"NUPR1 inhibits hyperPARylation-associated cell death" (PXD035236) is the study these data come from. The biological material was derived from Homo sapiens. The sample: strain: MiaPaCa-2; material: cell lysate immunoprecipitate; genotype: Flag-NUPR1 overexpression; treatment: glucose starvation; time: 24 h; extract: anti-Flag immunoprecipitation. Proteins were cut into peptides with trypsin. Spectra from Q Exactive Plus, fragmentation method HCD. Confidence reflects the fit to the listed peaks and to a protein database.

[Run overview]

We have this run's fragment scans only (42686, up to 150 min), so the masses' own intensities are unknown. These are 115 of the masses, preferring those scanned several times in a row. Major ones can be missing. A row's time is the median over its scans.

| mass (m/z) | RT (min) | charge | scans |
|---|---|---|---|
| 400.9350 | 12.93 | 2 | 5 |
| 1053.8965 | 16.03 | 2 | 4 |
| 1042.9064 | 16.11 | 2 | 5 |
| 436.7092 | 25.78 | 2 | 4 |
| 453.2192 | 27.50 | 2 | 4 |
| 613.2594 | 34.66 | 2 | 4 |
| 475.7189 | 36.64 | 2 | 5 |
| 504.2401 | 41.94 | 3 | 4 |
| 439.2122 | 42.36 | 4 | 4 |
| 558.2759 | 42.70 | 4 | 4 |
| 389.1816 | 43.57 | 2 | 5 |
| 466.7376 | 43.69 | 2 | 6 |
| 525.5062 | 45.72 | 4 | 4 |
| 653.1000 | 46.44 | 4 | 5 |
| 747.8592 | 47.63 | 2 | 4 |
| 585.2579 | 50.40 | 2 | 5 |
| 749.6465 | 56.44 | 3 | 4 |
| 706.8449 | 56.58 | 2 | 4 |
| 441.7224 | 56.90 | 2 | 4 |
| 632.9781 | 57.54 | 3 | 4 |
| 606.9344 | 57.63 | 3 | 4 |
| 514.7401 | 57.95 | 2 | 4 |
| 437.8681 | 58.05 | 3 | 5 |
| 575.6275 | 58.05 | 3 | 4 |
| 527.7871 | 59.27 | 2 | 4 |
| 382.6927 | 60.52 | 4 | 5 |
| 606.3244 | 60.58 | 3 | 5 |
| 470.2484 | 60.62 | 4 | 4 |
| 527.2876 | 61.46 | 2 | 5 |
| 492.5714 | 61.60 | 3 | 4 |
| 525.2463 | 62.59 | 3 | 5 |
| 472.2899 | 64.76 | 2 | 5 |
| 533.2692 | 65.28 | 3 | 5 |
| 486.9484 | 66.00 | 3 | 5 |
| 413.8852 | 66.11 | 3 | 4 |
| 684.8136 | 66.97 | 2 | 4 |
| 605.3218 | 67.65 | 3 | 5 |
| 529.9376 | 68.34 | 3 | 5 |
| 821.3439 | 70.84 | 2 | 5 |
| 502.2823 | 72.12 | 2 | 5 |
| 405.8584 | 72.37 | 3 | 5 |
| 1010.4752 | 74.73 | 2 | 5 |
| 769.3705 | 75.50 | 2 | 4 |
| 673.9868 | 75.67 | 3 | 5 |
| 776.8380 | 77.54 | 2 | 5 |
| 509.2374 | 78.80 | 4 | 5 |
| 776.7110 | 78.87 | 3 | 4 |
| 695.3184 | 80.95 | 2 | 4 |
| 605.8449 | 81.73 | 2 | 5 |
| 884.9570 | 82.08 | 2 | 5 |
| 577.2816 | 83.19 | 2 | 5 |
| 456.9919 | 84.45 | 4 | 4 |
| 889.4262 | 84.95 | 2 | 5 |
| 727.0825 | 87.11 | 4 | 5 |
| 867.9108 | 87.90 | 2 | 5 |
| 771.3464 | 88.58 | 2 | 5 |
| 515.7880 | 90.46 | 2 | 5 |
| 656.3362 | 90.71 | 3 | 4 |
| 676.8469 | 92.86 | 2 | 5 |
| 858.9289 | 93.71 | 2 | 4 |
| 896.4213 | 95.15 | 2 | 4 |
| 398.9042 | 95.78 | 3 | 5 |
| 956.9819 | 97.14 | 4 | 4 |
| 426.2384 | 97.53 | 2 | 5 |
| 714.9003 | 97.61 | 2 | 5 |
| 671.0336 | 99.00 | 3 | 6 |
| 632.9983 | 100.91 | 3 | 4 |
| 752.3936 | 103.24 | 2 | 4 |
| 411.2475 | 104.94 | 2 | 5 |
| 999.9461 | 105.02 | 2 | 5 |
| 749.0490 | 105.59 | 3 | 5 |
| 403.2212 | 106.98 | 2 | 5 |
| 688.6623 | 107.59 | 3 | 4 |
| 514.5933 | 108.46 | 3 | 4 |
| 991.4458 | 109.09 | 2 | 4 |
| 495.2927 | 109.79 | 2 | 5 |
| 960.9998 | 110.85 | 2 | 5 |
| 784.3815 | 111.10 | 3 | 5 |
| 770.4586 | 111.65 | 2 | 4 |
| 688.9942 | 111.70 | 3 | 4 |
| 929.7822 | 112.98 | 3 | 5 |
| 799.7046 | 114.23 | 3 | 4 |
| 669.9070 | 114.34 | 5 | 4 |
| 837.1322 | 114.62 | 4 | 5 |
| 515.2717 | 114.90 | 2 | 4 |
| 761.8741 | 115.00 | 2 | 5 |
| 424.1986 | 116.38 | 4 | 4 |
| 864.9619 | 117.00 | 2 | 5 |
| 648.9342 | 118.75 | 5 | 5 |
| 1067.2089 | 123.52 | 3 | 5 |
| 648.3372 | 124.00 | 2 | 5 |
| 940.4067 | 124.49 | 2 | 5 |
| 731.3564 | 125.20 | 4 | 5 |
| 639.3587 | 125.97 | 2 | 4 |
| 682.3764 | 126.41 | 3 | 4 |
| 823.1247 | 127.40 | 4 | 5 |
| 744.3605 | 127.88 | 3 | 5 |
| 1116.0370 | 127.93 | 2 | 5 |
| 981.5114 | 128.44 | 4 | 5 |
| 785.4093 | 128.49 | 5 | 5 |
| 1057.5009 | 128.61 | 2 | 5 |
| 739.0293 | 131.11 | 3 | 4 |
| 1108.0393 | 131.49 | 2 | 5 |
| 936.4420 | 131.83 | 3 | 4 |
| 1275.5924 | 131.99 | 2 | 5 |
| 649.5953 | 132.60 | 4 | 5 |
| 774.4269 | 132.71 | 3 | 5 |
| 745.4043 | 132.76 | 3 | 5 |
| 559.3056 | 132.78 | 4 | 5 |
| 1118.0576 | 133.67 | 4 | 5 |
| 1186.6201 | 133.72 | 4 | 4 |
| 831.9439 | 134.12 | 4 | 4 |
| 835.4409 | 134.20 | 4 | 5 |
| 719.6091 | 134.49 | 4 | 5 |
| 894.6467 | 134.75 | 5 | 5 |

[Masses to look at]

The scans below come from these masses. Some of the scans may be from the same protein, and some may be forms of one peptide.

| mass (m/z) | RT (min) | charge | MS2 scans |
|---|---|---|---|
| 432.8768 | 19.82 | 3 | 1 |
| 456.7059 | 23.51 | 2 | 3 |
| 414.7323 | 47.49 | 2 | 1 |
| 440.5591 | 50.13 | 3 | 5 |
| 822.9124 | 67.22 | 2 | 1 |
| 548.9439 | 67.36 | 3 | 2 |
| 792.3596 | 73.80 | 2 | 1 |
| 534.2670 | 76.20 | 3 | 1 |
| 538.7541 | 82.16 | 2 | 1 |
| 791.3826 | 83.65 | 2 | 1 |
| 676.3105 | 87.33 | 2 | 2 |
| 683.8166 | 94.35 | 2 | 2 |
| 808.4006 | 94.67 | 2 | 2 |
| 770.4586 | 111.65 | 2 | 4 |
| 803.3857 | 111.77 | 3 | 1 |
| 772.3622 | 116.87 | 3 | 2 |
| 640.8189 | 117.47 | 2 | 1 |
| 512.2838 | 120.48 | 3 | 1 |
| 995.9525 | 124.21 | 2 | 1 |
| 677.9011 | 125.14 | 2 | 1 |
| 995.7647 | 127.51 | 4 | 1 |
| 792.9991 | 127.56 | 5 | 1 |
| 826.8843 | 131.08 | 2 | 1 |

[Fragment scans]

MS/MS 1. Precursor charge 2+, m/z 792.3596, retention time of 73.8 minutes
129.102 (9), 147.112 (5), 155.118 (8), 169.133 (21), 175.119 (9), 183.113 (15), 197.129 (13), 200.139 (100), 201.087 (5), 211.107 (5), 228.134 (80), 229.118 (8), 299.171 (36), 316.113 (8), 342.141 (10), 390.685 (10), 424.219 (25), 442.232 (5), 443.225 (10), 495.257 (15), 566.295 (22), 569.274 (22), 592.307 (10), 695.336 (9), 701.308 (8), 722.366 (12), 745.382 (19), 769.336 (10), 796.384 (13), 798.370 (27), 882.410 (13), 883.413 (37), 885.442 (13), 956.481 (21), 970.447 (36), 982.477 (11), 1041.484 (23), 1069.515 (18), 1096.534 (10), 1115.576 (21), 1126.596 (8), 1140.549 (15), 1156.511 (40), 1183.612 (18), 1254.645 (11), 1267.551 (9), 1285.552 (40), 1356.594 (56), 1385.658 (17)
Identified fragments: 147.112 = y1 | 424.219 = y4 | 495.257 = y5 | 566.295 = y6 | 695.336 = y7 | 796.384 = y8 | 883.413 = y9 | 970.447 = y10 | 1041.484 = y11 | 1156.511 = y12 | 1285.552 = y13 | 1356.594 = y14 | 228.134 = b2 | 299.171 = b3 | 701.308 = b7 | 129.102 = y1-18 | 1267.551 = y13-18 | 211.107 = b2-17 | 200.139 = a2 | 201.087 = internal AE | 316.113 = internal AED
Possible identities:
1. NLAEDASSTEAAGGYK, probability 0.99
From: Rho guanine nucleotide exchange factor 11 (ARHGEF11, O15085)

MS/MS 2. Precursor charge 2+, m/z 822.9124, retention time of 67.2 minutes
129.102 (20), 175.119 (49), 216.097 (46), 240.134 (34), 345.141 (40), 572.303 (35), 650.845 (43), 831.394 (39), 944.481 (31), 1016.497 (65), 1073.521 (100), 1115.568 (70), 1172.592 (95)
Identified fragments: 175.119 = y1 | 831.394 = y6 | 944.481 = y7 | 1073.521 = y8 | 1172.592 = y9 | 650.845 = y10^2 | 216.097 = b2 | 345.141 = b3 | 572.303 = b5
Possible identities:
1. TNEKVELQELND[Carbamidomethyl]R, probability 0.40
2. TNEKVELQE[Carbamidomethyl]LNDR, probability 0.30
3. another sequence or form, probability 0.30
These differ only in where the modification sits.
From: Vimentin (VIM, P08670) (or a close relative), if the peptide is right

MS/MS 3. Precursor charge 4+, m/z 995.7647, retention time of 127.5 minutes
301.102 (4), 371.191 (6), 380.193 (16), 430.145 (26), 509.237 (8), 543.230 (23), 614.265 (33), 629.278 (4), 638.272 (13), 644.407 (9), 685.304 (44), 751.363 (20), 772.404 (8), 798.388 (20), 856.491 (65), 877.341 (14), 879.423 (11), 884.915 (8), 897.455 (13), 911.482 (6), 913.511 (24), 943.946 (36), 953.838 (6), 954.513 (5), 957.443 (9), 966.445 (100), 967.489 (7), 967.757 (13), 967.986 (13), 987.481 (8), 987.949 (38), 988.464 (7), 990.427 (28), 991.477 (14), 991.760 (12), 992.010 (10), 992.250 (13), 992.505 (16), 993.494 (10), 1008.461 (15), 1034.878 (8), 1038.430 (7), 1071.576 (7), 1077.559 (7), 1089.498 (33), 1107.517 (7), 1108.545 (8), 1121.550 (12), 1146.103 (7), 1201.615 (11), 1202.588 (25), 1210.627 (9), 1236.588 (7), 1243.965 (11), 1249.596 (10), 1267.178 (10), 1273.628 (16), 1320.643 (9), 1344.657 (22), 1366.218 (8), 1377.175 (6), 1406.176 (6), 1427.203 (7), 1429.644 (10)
Identified fragments: none
Possible identities: not identified

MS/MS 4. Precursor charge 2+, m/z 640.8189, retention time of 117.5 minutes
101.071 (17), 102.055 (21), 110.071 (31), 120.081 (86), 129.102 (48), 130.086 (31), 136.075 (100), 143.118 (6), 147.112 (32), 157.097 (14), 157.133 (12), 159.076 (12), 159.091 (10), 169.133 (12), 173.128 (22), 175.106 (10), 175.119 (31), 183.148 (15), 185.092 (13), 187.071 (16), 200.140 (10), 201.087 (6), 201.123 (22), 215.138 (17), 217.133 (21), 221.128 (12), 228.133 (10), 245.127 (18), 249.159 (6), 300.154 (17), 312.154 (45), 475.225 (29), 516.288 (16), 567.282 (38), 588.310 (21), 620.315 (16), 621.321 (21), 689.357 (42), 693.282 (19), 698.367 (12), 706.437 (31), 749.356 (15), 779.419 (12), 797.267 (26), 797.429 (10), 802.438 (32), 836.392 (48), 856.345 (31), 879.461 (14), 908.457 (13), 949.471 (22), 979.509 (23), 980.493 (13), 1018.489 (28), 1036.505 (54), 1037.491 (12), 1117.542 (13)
Identified fragments: 175.119 = y1 | 620.315 = y5 | 749.356 = y6 | 836.392 = y7 | 949.471 = y8 | 1036.505 = y9 | 567.282 = y10^2 | 245.127 = b2 | 1018.489 = y9-18 | 217.133 = a2 | 102.055 = imm E | 120.081 = imm F
Possible identities:
1. FPSLSESLMNR, probability 0.99
From: Rho guanine nucleotide exchange factor 11 (ARHGEF11, O15085)

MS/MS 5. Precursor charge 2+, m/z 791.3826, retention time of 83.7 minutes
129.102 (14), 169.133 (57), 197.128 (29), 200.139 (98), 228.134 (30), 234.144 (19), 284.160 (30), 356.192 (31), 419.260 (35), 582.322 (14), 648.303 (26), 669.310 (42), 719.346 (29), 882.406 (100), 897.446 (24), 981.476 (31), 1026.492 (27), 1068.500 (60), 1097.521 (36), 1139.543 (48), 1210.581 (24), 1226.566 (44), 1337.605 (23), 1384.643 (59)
Identified fragments: 234.144 = y2 | 419.260 = y3 | 582.322 = y4 | 897.446 = y6 | 1026.492 = y7 | 1097.521 = y8 | 1226.566 = y9 | 228.134 = b2 | 356.192 = b3 | 129.102 = y1-18 | 1337.605 = y10-17 | 669.310 = y10-17^2 | 200.139 = a2
Possible identities:
1. NLQEAEEWYK[Carbamidomethyl]SK, probability 0.90
From: Vimentin (VIM, P08670) (or a close relative)

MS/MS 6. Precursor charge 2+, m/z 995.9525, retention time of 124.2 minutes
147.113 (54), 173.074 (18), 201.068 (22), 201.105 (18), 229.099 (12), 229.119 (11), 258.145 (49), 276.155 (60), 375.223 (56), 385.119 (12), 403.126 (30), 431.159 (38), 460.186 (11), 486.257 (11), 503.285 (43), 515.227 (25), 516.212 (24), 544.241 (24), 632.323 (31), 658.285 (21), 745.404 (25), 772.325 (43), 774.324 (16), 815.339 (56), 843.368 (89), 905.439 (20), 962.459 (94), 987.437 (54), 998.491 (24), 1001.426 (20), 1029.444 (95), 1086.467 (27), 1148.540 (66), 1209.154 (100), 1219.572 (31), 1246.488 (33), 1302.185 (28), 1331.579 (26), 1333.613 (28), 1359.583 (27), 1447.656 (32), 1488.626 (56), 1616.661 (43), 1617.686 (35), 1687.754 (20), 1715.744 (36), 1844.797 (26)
Identified fragments: 147.113 = y1 | 276.155 = y2 | 375.223 = y3 | 503.285 = y4 | 632.323 = y5 | 745.404 = y6 | 905.439 = y7 | 962.459 = y8 | 1148.540 = y9 | 1219.572 = y10 | 1333.613 = y11 | 1447.656 = y12 | 431.159 = b4 | 544.241 = b5 | 658.285 = b6 | 772.325 = b7 | 843.368 = b8 | 1029.444 = b9 | 1086.467 = b10 | 1246.488 = b11 | 1359.583 = b12 | 1488.626 = b13 | 1616.661 = b14 | 1715.744 = b15 | 1844.797 = b16 | 258.145 = y2-18 | 486.257 = y4-17 | 229.099 = b2-18 | 1331.579 = a12 | 1687.754 = a15 | 987.437 = parent-17^2 | 229.119 = internal VE | 460.186 = internal GC[Carbamidomethyl]LE
Possible identities:
1. M[Oxidation]VSD[Dehydrated]INNAWGC[Carbamidomethyl]LEQVEK, probability 0.55
2. M[Oxidation]VS[Dehydrated]DINNAWGC[Carbamidomethyl]LEQVEK, probability 0.30
3. another sequence or form, probability 0.15
These differ only in where the modification sits.
From: Alpha-actinin-1 (ACTN1, P12814)

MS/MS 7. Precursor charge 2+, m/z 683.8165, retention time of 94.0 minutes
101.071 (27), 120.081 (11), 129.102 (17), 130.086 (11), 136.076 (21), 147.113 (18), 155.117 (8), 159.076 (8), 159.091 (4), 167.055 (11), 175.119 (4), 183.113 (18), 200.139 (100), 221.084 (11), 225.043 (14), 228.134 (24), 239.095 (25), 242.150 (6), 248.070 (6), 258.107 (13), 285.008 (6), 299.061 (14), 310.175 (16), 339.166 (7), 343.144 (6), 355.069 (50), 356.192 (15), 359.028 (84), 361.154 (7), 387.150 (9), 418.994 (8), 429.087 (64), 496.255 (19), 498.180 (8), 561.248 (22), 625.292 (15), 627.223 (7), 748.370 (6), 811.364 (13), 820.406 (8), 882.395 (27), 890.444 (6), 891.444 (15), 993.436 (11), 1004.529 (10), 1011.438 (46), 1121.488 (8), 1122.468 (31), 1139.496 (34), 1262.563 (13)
Compared with scan 5, this peptide measures about 215.13 Da lighter. Recurring here: scan 5's b2 and b3. Moved by the same mass: that scan's y7 to 811.364 (y5 here), y8 to 882.395 (y6 here), y9 to 1011.438 (y7 here).
Identified fragments: 147.113 = y1 | 310.175 = y2 | 496.255 = y3 | 625.292 = y4 | 811.364 = y5 | 882.395 = y6 | 1011.438 = y7 | 1139.496 = y8 | 228.134 = b2 | 356.192 = b3 | 129.102 = y1-18 | 130.086 = y1-17 | 993.436 = y7-18 | 1121.488 = y8-18 | 1122.468 = y8-17 | 561.248 = y8-18^2 | 339.166 = b3-17 | 200.139 = a2 | 242.150 = internal LQ | 258.107 = internal QE | 387.150 = internal EAE[Carbamidomethyl] | 101.071 = imm Q | 136.076 = imm Y | 159.091 = imm W
Possible identities:
1. NLQEAE[Carbamidomethyl]EWYK, probability 0.70
2. NLQEAEE[Carbamidomethyl]WYK, probability 0.05
3. another sequence or form, probability 0.25
These differ only in where the modification sits.
From: Vimentin (VIM, P08670) (or a close relative), if the peptide is right

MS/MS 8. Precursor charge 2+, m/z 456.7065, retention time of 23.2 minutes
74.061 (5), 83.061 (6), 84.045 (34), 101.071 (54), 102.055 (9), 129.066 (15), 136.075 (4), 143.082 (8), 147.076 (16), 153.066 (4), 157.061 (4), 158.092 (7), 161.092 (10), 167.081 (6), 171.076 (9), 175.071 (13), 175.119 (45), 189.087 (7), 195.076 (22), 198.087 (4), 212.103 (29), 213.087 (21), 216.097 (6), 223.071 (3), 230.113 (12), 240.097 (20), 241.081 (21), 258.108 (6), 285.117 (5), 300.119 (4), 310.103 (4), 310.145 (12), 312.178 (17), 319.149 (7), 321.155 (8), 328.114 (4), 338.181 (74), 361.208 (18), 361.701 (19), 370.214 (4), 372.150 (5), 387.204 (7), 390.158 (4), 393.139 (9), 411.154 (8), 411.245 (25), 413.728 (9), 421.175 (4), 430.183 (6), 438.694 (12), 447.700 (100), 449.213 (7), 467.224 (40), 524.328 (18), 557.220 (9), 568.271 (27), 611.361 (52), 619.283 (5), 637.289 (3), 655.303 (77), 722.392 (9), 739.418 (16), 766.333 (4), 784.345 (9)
Identified fragments: 175.119 = y1 | 338.181 = y2 | 467.224 = y3 | 568.271 = y4 | 655.303 = y5 | 784.345 = y6 | 258.108 = b2 | 158.092 = y1-17 | 321.155 = y2-17 | 449.213 = y3-18 | 637.289 = y5-18 | 319.149 = y5-18^2 | 766.333 = y6-18 | 240.097 = b2-18 | 241.081 = b2-17 | 328.114 = b3-17 | 557.220 = b5-18 | 101.071 = a1 | 230.113 = a2 | 447.700 = parent-18^2 | 161.092 = internal ST-28 | 171.076 = internal ST-18 | 189.087 = internal ST | 74.061 = imm T | 84.045 = imm E-18 | 102.055 = imm E | 136.075 = imm Y
Possible identities:
1. QESTEYR, probability 0.99
From: Vimentin (VIM, P08670)

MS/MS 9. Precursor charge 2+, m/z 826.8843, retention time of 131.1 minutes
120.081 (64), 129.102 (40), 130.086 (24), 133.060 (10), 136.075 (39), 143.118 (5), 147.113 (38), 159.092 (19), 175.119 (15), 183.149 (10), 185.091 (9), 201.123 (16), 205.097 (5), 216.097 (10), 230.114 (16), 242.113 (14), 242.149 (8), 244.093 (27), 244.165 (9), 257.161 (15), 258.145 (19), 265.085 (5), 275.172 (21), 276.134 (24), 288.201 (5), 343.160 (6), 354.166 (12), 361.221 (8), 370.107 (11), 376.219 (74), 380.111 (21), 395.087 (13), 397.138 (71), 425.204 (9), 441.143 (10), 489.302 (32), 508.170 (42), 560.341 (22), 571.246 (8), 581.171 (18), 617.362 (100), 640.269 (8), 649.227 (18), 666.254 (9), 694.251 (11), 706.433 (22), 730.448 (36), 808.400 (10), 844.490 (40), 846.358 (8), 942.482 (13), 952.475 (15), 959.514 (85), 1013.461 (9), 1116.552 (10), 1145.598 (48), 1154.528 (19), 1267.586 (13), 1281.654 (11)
Identified fragments: 147.113 = y1 | 275.172 = y2 | 376.219 = y3 | 489.302 = y4 | 560.341 = y5 | 617.362 = y6 | 730.448 = y7 | 844.490 = y8 | 959.514 = y9 | 1145.598 = y10 | 265.085 = b2 | 380.111 = b3 | 508.170 = b4 | 694.251 = b5 | 129.102 = y1-18 | 130.086 = y1-17 | 257.161 = y2-18 | 258.145 = y2-17 | 942.482 = y9-17 | 666.254 = a5 | 216.097 = internal DQ-28 | 230.114 = internal TQ | 242.149 = internal LGA | 244.093 = internal DQ | 343.160 = internal DNL | 395.087 = internal C[Trioxidation]DQ | 159.092 = imm W
Possible identities:
1. IC[Trioxidation]DQWDNLGALTQK, probability 0.90
From: Alpha-actinin-1 (ACTN1, P12814)

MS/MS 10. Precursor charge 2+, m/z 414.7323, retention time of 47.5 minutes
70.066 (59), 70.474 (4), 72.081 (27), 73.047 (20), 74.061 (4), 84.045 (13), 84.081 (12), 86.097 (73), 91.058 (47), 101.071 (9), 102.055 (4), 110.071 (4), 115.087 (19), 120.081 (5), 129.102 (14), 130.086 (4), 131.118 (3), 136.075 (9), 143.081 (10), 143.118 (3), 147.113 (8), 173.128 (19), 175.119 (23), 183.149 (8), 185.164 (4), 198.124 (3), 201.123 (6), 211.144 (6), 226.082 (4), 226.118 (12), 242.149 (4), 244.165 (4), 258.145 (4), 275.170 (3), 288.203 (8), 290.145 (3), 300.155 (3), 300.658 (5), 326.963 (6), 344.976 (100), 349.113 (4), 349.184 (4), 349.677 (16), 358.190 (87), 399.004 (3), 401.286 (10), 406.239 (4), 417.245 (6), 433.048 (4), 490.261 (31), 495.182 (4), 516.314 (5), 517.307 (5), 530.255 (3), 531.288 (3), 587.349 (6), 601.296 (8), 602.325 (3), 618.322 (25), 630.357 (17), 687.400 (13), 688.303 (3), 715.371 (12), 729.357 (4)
Identified fragments: 175.119 = y1 | 290.145 = y2 | 490.261 = y4 | 618.322 = y5 | 715.371 = y6 | 358.190 = y6^2 | 211.144 = b2 | 601.296 = y5-17 | 300.658 = y5-18^2 | 349.184 = y6-18^2 | 349.677 = y6-17^2 | 183.149 = a2 | 173.128 = internal SI-28 | 198.124 = internal PQ-28 | 201.123 = internal SI | 226.118 = internal PQ | 70.066 = imm P | 84.045 = imm Q-17 | 86.097 = imm L/I | 101.071 = imm Q
Possible identities:
1. LPQSIDR, probability 0.90
From: Rho guanine nucleotide exchange factor 11 (ARHGEF11, O15085)

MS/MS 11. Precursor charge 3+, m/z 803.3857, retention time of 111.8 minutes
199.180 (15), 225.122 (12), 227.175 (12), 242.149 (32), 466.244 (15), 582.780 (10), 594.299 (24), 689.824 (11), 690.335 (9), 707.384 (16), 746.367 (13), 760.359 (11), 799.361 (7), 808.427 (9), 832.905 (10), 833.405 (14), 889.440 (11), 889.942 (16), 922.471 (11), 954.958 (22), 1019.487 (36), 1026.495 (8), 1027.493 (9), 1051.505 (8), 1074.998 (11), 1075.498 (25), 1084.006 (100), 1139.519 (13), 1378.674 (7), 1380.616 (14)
Identified fragments: none
Possible identities: no confident match

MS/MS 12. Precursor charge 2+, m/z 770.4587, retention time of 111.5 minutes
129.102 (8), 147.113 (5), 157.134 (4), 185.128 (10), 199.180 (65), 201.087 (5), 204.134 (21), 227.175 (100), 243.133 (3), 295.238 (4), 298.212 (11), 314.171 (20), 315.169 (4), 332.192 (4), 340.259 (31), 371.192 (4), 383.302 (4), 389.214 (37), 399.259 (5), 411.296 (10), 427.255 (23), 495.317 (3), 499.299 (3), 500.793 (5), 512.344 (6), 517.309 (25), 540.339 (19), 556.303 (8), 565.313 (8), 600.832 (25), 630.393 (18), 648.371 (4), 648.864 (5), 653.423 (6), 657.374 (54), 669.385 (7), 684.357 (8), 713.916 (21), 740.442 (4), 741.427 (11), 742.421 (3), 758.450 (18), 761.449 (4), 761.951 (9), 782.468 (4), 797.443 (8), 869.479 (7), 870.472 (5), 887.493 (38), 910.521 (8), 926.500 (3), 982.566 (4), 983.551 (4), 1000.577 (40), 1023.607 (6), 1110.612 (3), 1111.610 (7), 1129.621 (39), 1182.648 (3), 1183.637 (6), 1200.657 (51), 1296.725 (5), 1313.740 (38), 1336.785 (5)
Identified fragments: 147.113 = y1 | 204.134 = y2 | 332.192 = y3 | 389.214 = y4 | 517.309 = y5 | 630.393 = y6 | 758.450 = y7 | 887.493 = y8 | 1000.577 = y9 | 500.793 = y9^2 | 1129.621 = y10 | 565.313 = y10^2 | 1200.657 = y11 | 600.832 = y11^2 | 1313.740 = y12 | 657.374 = y12^2 | 713.916 = y13^2 | 227.175 = b2 | 340.259 = b3 | 411.296 = b4 | 540.339 = b5 | 653.423 = b6 | 782.468 = b7 | 910.521 = b8 | 1023.607 = b9 | 1336.785 = b12 | 129.102 = y1-18 | 315.169 = y3-17 | 741.427 = y7-17 | 869.479 = y8-18 | 870.472 = y8-17 | 982.566 = y9-18 | 983.551 = y9-17 | 1111.610 = y10-18 | 556.303 = y10-18^2 | 1182.648 = y11-18 | 1183.637 = y11-17 | 1296.725 = y12-17 | 648.371 = y12-18^2 | 648.864 = y12-17^2 | 199.180 = a2 | 383.302 = a4 | 512.344 = a5 | 761.449 = parent-18^2 | 761.951 = parent-17^2 | 157.134 = internal LA-28 | 185.128 = internal LA | 201.087 = internal AE | 243.133 = internal EL | 298.212 = internal LLA | 314.171 = internal LAE | 371.192 = internal LEQ | 427.255 = internal LLAE
Possible identities:
1. ILLAELEQLKGQGK, probability 0.99
From: Vimentin (VIM, P08670)

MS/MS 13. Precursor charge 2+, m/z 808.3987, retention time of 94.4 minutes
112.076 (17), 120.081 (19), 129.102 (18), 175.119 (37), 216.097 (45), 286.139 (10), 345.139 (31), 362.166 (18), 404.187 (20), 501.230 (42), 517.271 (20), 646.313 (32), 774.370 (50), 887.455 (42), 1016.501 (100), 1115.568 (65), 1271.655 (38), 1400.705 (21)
Identified fragments: 175.119 = y1 | 404.187 = y3 | 517.271 = y4 | 646.313 = y5 | 774.370 = y6 | 887.455 = y7 | 1016.501 = y8 | 1115.568 = y9 | 1271.655 = y10 | 1400.705 = y11 | 216.097 = b2 | 345.139 = b3 | 501.230 = b4 | 286.139 = internal EK[Formyl]
Possible identities:
1. TNEK[Formyl]VELQELNDR, probability 0.90
From: Vimentin (VIM, P08670) (or a close relative)

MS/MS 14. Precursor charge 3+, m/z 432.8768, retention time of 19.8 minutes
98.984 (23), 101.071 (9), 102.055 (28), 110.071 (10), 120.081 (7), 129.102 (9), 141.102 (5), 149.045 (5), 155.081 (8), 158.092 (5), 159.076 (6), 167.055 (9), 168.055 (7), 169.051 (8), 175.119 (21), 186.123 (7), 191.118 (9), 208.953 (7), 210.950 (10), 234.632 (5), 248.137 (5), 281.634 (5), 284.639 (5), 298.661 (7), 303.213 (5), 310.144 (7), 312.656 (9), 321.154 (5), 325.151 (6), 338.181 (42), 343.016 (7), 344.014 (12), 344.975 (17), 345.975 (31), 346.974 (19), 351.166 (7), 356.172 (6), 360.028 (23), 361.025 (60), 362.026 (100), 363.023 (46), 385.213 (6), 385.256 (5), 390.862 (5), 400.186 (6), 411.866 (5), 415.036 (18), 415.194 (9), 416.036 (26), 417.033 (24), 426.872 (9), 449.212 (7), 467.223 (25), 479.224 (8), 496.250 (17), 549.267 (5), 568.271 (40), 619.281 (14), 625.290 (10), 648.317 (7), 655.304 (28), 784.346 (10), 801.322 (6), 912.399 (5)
Relative to scan 8, the neutral mass is about 384.21 Da heavier. Shared peaks include scan 8's y1, y2, y3, y4, y5 and y6.
Identified fragments: 175.119 = y1 | 338.181 = y2 | 467.223 = y3 | 568.271 = y4 | 284.639 = y4^2 | 655.304 = y5 | 784.346 = y6 | 912.399 = y7 | 549.267 = y8^2 | 158.092 = y1-17 | 321.154 = y2-17 | 449.212 = y3-18 | 496.250 = b4-17 | 248.137 = b4-18^2 | 625.290 = b5-17 | 312.656 = b5-18^2 | 356.172 = b6-18^2 | 101.071 = a1 | 426.872 = parent-18^3 | 102.055 = imm E
Possible identities:
1. QAK[Carbamidomethyl]QESTEYR, probability 0.85
2. another sequence or form, probability 0.15
From: Vimentin (VIM, P08670)

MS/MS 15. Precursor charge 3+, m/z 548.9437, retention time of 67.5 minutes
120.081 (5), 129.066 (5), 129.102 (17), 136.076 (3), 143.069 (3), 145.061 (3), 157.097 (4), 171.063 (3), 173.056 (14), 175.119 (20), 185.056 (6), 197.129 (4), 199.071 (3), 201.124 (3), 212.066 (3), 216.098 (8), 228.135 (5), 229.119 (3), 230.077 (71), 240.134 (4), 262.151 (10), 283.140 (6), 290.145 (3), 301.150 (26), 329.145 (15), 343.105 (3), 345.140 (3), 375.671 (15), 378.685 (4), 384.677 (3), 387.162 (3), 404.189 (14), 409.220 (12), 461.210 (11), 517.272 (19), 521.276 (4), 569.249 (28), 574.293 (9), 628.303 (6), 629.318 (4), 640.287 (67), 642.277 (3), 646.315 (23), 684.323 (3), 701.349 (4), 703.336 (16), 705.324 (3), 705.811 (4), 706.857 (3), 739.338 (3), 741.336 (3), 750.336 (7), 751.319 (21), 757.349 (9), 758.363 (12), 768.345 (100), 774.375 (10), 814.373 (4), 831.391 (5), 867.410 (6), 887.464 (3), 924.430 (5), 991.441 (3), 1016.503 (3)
Relative to scan 13, the neutral mass is about 29.03 Da heavier. Recurring here: that scan's b3, y1, y3, y4, y5, y6, y7 and y8.
Identified fragments: 175.119 = y1 | 290.145 = y2 | 404.189 = y3 | 517.272 = y4 | 646.315 = y5 | 774.375 = y6 | 887.464 = y7 | 1016.503 = y8 | 216.098 = b2 | 345.140 = b3 | 758.363 = b6 | 387.162 = y3-17 | 628.303 = y5-18 | 757.349 = y6-17 | 378.685 = y6-18^2 | 706.857 = y11-17^2 | 199.071 = b2-17 | 741.336 = b6-17
Possible identities:
1. TNEK[Carbamidomethyl]VELQELNDR, probability 0.70
2. another sequence or form, probability 0.30
From: Vimentin (VIM, P08670) (or a close relative), if the peptide is right

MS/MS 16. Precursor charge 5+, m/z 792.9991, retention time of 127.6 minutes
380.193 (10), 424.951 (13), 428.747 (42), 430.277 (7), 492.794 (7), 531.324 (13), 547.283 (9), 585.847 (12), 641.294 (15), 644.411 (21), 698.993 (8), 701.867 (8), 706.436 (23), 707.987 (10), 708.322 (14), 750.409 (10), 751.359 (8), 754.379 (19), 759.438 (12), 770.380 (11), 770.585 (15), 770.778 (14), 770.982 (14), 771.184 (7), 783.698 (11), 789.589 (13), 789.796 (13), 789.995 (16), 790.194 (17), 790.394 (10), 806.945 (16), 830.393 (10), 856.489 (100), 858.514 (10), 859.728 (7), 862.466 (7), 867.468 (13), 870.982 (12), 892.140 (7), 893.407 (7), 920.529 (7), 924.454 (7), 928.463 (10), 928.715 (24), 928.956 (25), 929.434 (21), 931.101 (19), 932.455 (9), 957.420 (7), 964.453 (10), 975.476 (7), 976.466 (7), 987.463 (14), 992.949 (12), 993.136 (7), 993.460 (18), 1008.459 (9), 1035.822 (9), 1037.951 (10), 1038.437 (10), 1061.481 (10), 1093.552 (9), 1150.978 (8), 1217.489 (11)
Identified fragments: 430.277 = y4 | 531.324 = y5 | 644.411 = y6 | 759.438 = y7 | 856.489 = y8 | 428.747 = y8^2 | 492.794 = y9^2 | 585.847 = y11^2 | 750.409 = y14^2 | 806.945 = y15^2 | 870.982 = y16^2 | 770.380 = y33^5 | 380.193 = b3 | 751.359 = b6 | 1008.459 = b8 | 992.949 = b16^2 | 1061.481 = b17^2 | 707.987 = b17^3 | 783.698 = b19^3 | 859.728 = b21^3 | 931.101 = b23^3 | 993.136 = b25^3 | 1035.822 = b26^3 | 862.466 = y16-17^2 | 789.589 = parent-17^5 | 708.322 = b17^3 13C | 770.585 = y33^5 13C | 789.796 = parent-17^5 13C | 789.995 = parent-17^5 13C2 | 790.194 = parent-17^5 13C3
Possible identities:
1. LHEEEIQELQAQIQEQHVQIDVDVSKPDLTAALR with a potassium ion in place of a proton (+37.956 Da); the site is not settled, probability 0.40
2. another sequence or form, probability 0.60
From: Vimentin (VIM, P08670), if the peptide is right

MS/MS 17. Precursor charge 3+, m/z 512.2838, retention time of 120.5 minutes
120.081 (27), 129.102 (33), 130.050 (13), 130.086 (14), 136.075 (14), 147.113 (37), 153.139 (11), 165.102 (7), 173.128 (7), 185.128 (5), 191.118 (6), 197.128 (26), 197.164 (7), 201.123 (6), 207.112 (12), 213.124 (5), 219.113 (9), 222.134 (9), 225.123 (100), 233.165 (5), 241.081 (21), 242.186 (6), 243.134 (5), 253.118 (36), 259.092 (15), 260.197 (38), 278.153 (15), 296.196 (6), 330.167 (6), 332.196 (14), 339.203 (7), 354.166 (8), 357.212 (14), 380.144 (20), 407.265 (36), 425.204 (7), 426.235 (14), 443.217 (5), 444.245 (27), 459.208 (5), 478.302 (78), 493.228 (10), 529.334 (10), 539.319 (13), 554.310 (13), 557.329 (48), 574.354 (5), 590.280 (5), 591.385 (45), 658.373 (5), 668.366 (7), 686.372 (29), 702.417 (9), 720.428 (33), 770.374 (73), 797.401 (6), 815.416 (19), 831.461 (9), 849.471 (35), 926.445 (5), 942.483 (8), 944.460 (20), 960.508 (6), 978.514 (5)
Identified fragments: 147.113 = y1 | 260.197 = y2 | 407.265 = y3 | 478.302 = y4 | 591.385 = y5 | 296.196 = y5^2 | 720.428 = y6 | 849.471 = y7 | 978.514 = y8 | 357.212 = b3 | 444.245 = b4 | 557.329 = b5 | 686.372 = b6 | 815.416 = b7 | 944.460 = b8 | 129.102 = y1-18 | 130.086 = y1-17 | 242.186 = y2-18 | 574.354 = y5-17 | 702.417 = y6-18 | 831.461 = y7-18 | 960.508 = y8-18 | 339.203 = b3-18 | 426.235 = b4-18 | 539.319 = b5-18 | 668.366 = b6-18 | 797.401 = b7-18 | 926.445 = b8-18 | 529.334 = a5 | 658.373 = a6 | 173.128 = internal SL-28 | 185.128 = internal IA | 191.118 = internal AF-28 | 201.123 = internal SL | 219.113 = internal AF | 241.081 = internal Q[Deamidated]E-18 | 243.134 = internal LQ[Deamidated] | 259.092 = internal Q[Deamidated]E | 330.167 = internal ESL | 332.196 = internal IAF | 459.208 = internal ESLQ[Deamidated] | 120.081 = imm F
Possible identities:
1. KVESLQ[Deamidated]EEIAFLK, probability 0.99
From: Vimentin (VIM, P08670)

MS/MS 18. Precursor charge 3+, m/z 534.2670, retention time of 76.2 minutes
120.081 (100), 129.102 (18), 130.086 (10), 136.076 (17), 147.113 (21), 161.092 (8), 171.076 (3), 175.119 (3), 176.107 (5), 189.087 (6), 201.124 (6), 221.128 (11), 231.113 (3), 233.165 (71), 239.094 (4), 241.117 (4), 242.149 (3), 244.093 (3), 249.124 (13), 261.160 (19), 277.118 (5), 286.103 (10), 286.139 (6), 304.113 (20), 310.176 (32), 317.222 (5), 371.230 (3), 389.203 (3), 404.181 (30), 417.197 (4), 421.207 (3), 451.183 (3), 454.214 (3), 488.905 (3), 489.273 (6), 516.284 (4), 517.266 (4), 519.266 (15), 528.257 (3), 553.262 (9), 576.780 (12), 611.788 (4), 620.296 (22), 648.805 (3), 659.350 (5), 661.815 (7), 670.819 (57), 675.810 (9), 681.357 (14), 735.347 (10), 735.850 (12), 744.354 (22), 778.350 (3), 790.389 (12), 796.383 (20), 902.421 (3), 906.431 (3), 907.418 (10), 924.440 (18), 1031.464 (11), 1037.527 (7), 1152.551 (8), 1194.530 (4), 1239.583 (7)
Identified fragments: 147.113 = y1 | 310.176 = y2 | 553.262 = y4 | 681.357 = y5 | 796.383 = y6 | 924.440 = y7 | 1037.527 = y8 | 519.266 = y8^2 | 1152.551 = y9 | 576.780 = y9^2 | 1239.583 = y10 | 620.296 = y10^2 | 670.819 = y11^2 | 744.354 = y12^2 | 261.160 = b2 | 129.102 = y1-18 | 130.086 = y1-17 | 421.207 = y3-18 | 906.431 = y7-18 | 907.418 = y7-17 | 454.214 = y7-17^2 | 611.788 = y10-17^2 | 661.815 = y11-18^2 | 735.347 = y12-18^2 | 902.421 = b8-18 | 233.165 = a2 | 528.257 = parent-18^3 | 161.092 = internal TS-28 | 171.076 = internal TS-18 | 189.087 = internal TS | 221.128 = internal FT-28 | 231.113 = internal FT-18 | 242.149 = internal LQ | 244.093 = internal QD | 249.124 = internal FT | 286.103 = internal TSD-18 | 304.113 = internal TSD | 417.197 = internal TSDL | 451.183 = internal FTSD | 120.081 = imm F | 136.076 = imm Y | 735.850 = y12-18^2 13C
Possible identities:
1. LFTSDLQDKNEYK, probability 0.99
From: Nucleoporin Nup37 (NUP37, Q8NFH4)

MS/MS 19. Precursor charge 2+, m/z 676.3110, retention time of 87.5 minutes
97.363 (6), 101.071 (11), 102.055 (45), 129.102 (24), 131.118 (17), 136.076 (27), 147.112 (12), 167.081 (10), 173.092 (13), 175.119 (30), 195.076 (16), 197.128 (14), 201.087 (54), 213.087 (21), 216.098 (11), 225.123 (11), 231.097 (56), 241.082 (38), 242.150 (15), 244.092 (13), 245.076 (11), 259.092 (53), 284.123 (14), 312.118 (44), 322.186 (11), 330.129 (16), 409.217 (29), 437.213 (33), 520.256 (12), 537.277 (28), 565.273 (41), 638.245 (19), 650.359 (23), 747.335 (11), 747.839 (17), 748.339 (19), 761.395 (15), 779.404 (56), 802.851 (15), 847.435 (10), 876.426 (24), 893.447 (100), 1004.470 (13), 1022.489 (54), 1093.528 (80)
Identified fragments: 175.119 = y1 | 322.186 = y2 | 409.217 = y3 | 537.277 = y4 | 650.359 = y5 | 779.404 = y6 | 893.447 = y7 | 1022.489 = y8 | 1093.528 = y9 | 259.092 = b2 | 330.129 = b3 | 520.256 = y4-17 | 761.395 = y6-18 | 876.426 = y7-17 | 1004.470 = y8-18 | 241.082 = b2-18 | 312.118 = b3-18 | 102.055 = a1 | 231.097 = a2 | 173.092 = internal EA-28 | 201.087 = internal EA | 216.098 = internal QS | 242.150 = internal LQ | 244.092 = internal EN | 101.071 = imm Q
Possible identities:
1. EEAENT[Formyl]LQSFR, probability 0.85
2. another sequence or form, probability 0.15
From: Vimentin (VIM, P08670)

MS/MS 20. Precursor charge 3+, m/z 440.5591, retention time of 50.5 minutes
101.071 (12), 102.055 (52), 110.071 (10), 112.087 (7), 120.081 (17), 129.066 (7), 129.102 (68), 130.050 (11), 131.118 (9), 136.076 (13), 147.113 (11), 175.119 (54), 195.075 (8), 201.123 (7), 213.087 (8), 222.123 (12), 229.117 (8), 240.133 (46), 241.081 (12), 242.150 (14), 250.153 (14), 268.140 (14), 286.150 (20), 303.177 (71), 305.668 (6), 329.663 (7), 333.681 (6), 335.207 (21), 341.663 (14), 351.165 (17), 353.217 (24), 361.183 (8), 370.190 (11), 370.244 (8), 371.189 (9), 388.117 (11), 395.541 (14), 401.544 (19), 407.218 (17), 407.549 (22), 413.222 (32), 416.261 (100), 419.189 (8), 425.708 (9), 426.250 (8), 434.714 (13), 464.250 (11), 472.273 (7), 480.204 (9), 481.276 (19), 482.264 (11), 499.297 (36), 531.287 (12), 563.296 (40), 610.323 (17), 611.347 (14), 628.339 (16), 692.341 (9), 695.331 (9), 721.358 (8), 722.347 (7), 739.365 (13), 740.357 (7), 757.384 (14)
Identified fragments: 175.119 = y1 | 303.177 = y2 | 416.261 = y3 | 563.296 = y4 | 692.341 = y5 | 628.339 = b5 | 286.150 = y2-17 | 499.297 = y4-64 | 757.384 = y6-64 | 240.133 = b2-18 | 353.217 = b3-18 | 481.276 = b4-18 | 482.264 = b4-17 | 610.323 = b5-18 | 305.668 = b5-18^2 | 739.365 = b6-18 | 370.190 = b6-18^2 | 102.055 = a1 | 242.150 = internal LQ | 370.244 = internal KLQ | 101.071 = imm Q | 112.087 = imm R-17
Possible identities:
1. EKLQEEM[Oxidation]LQR, probability 0.99
From: Vimentin (VIM, P08670)

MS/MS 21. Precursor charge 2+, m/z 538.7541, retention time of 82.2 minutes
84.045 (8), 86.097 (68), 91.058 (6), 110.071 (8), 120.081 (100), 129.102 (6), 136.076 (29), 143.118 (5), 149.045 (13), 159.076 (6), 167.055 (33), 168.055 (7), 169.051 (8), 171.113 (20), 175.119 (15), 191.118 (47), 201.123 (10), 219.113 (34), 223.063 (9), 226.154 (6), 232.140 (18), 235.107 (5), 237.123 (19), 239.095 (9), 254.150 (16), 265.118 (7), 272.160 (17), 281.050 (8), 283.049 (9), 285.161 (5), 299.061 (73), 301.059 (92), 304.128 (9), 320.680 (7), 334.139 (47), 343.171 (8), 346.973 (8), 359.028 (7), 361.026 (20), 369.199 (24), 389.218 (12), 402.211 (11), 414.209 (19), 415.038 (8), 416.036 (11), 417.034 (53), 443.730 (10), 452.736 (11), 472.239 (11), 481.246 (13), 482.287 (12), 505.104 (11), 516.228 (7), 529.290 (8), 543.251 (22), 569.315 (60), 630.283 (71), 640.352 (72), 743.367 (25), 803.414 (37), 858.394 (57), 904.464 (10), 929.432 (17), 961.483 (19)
Identified fragments: 175.119 = y1 | 343.171 = y3 | 414.209 = y4 | 543.251 = y5 | 630.283 = y6 | 743.367 = y7 | 858.394 = y8 | 929.432 = y9 | 219.113 = b2 | 334.139 = b3 | 191.118 = a2 | 84.045 = imm E-18 | 86.097 = imm L/I | 120.081 = imm F
Possible identities:
1. FADLSEAAN[Ammonia-loss]R, probability 0.70
2. another sequence or form, probability 0.30
From: Vimentin (VIM, P08670), if the peptide is right

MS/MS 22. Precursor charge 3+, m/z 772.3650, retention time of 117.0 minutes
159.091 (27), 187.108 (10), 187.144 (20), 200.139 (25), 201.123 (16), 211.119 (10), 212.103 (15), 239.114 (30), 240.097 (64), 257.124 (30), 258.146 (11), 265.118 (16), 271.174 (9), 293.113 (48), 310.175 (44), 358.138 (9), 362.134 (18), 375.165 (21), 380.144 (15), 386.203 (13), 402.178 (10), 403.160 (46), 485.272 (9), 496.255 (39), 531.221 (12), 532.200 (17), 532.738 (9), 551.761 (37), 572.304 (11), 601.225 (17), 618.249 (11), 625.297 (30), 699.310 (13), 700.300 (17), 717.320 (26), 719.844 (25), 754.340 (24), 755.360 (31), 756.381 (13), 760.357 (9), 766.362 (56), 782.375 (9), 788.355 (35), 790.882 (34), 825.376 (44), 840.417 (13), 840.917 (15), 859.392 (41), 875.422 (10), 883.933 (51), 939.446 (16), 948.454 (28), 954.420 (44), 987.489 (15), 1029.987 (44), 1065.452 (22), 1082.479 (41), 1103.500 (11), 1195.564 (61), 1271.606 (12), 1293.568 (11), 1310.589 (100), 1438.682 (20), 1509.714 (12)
Identified fragments: 310.175 = y2 | 496.255 = y3 | 625.297 = y4 | 754.340 = y5 | 825.376 = y6 | 954.420 = y7 | 1082.479 = y8 | 1195.564 = y9 | 1310.589 = y10 | 1438.682 = y11 | 719.844 = y11^2 | 1509.714 = y12 | 755.360 = y12^2 | 790.882 = y13^2 | 840.417 = y14^2 | 883.933 = y15^2 | 948.454 = y16^2 | 1029.987 = y17^2 | 257.124 = b2 | 1065.452 = y8-17 | 532.738 = y8-18^2 | 1293.568 = y10-17 | 782.375 = y13-17^2 | 875.422 = y15-17^2 | 939.446 = y16-18^2 | 239.114 = b2-18 | 240.097 = b2-17 | 402.178 = b3-18 | 403.160 = b3-17 | 531.221 = b4-18 | 532.200 = b4-17 | 618.249 = b5-18 | 717.320 = b6-18 | 788.355 = b7-18 | 859.392 = b8-18 | 987.489 = b9-18 | 1103.500 = b10-17 | 551.761 = b10-18^2 | 766.362 = parent-18^3 | 187.108 = internal SV | 200.139 = internal AK | 258.146 = internal SVA | 265.118 = internal YE-28 | 271.174 = internal AAK | 293.113 = internal YE | 362.134 = internal YES-18 | 380.144 = internal YES | 386.203 = internal AAKN[Deamidated] | 485.272 = internal KN[Deamidated]LQ | 159.091 = imm W | 840.917 = y14^2 13C
Possible identities:
1. QQYESVAAKN[Deamidated]LQEAEEWYK, probability 0.99
From: Vimentin (VIM, P08670)

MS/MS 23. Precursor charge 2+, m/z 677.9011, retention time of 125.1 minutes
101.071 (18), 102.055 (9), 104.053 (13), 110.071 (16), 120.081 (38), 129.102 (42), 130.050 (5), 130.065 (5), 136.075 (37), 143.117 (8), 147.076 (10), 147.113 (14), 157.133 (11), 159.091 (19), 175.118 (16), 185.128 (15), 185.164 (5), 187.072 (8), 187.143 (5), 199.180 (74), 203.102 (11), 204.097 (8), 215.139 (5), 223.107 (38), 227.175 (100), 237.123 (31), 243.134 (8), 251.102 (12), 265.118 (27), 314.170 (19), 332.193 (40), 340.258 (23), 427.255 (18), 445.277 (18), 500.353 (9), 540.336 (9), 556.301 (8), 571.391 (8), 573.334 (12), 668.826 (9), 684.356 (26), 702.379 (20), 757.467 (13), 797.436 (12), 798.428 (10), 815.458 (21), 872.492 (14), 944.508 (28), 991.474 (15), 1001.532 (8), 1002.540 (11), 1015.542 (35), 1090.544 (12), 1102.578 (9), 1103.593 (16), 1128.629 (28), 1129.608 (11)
Relative to scan 12, the neutral mass is about 185.12 Da lighter. Recurring here: that scan's b2, b3 and b5. Shifted by that mass: that scan's y3 to 147.076 (y1 here), y4 to 204.097 (y2 here), y5 to 332.193 (y3 here), y6 to 445.277 (y4 here), y7 to 573.334 (y5 here).
Identified fragments: 147.076 = y1 | 204.097 = y2 | 332.193 = y3 | 445.277 = y4 | 573.334 = y5 | 702.379 = y6 | 815.458 = y7 | 944.508 = y8 | 1015.542 = y9 | 1128.629 = y10 | 227.175 = b2 | 340.258 = b3 | 540.336 = b5 | 130.050 = y1-17 | 187.072 = y2-17 | 556.301 = y5-17 | 684.356 = y6-18 | 798.428 = y7-17 | 199.180 = a2 | 157.133 = internal LA-28 | 185.128 = internal LA | 215.139 = internal EL-28 | 243.134 = internal EL | 314.170 = internal LAE | 427.255 = internal LLAE | 101.071 = imm Q | 102.055 = imm E
Possible identities:
1. ILLAELEQLKGQ, probability 0.99
From: Vimentin (VIM, P08670)

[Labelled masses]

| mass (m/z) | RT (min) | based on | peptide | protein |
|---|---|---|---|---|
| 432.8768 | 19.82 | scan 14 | QAK[Carbamidomethyl]QESTEYR | VIM |
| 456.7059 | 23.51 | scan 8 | QESTEYR | VIM |
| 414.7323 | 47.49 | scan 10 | LPQSIDR | ARHGEF11 |
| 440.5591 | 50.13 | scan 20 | EKLQEEM[Oxidation]LQR | VIM |
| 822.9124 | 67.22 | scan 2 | TNEKVELQELND[Carbamidomethyl]R (only a guess) | VIM (or a close relative), if the peptide is right |
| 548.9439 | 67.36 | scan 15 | TNEK[Carbamidomethyl]VELQELNDR (uncertain) | VIM (or a close relative), if the peptide is right |
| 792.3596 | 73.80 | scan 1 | NLAEDASSTEAAGGYK | ARHGEF11 |
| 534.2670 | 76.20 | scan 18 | LFTSDLQDKNEYK | NUP37 |
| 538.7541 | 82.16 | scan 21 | FADLSEAAN[Ammonia-loss]R (uncertain) | VIM, if the peptide is right |
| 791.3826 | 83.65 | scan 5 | NLQEAEEWYK[Carbamidomethyl]SK | VIM (or a close relative) |
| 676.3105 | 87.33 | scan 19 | EEAENT[Formyl]LQSFR | VIM |
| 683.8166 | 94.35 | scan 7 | NLQEAE[Carbamidomethyl]EWYK (uncertain) | VIM (or a close relative), if the peptide is right |
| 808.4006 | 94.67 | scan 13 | TNEK[Formyl]VELQELNDR | VIM (or a close relative) |
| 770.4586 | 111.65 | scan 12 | ILLAELEQLKGQGK | VIM |
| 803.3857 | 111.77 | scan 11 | unassigned | - |
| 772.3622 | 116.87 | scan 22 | QQYESVAAKN[Deamidated]LQEAEEWYK | VIM |
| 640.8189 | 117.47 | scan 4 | FPSLSESLMNR | ARHGEF11 |
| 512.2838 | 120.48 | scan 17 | KVESLQ[Deamidated]EEIAFLK | VIM |
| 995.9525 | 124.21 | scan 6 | M[Oxidation]VSD[Dehydrated]INNAWGC[Carbamidomethyl]LEQVEK (site uncertain) | ACTN1 |
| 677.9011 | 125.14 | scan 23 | ILLAELEQLKGQ | VIM |
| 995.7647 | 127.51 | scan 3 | unassigned | - |
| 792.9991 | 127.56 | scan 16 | LHEEEIQELQAQIQEQHVQIDVDVSKPDLTAALR with a potassium ion in place of a proton (+37.956 Da) (unlocalised) (only a guess) | VIM, if the peptide is right |
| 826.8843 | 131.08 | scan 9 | IC[Trioxidation]DQWDNLGALTQK | ACTN1 |

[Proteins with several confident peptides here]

- Scans 1, 4 and 10: 3 peptides of Rho guanine nucleotide exchange factor 11 (ARHGEF11, O15085). These scans cover residues 5-11, 230-240 and 1306-1321 of its 1522 residues.
- Scans 5, 8, 12, 13, 14, 17, 19, 20, 22 and 23: 10 peptides of Vimentin (VIM, P08670). These scans cover residues 101-113, 130-143, 187-207, 223-235, 274-294 and 311-320 of its 466 residues. 2 of the peptides could also come from a close relative. Scans 2, 7, 15, 16 and 21 may belong here too.
- Scans 6 and 9: 2 peptides of Alpha-actinin-1 (ACTN1, P12814). These scans cover residues 360-376 and 479-492 of its 892 residues.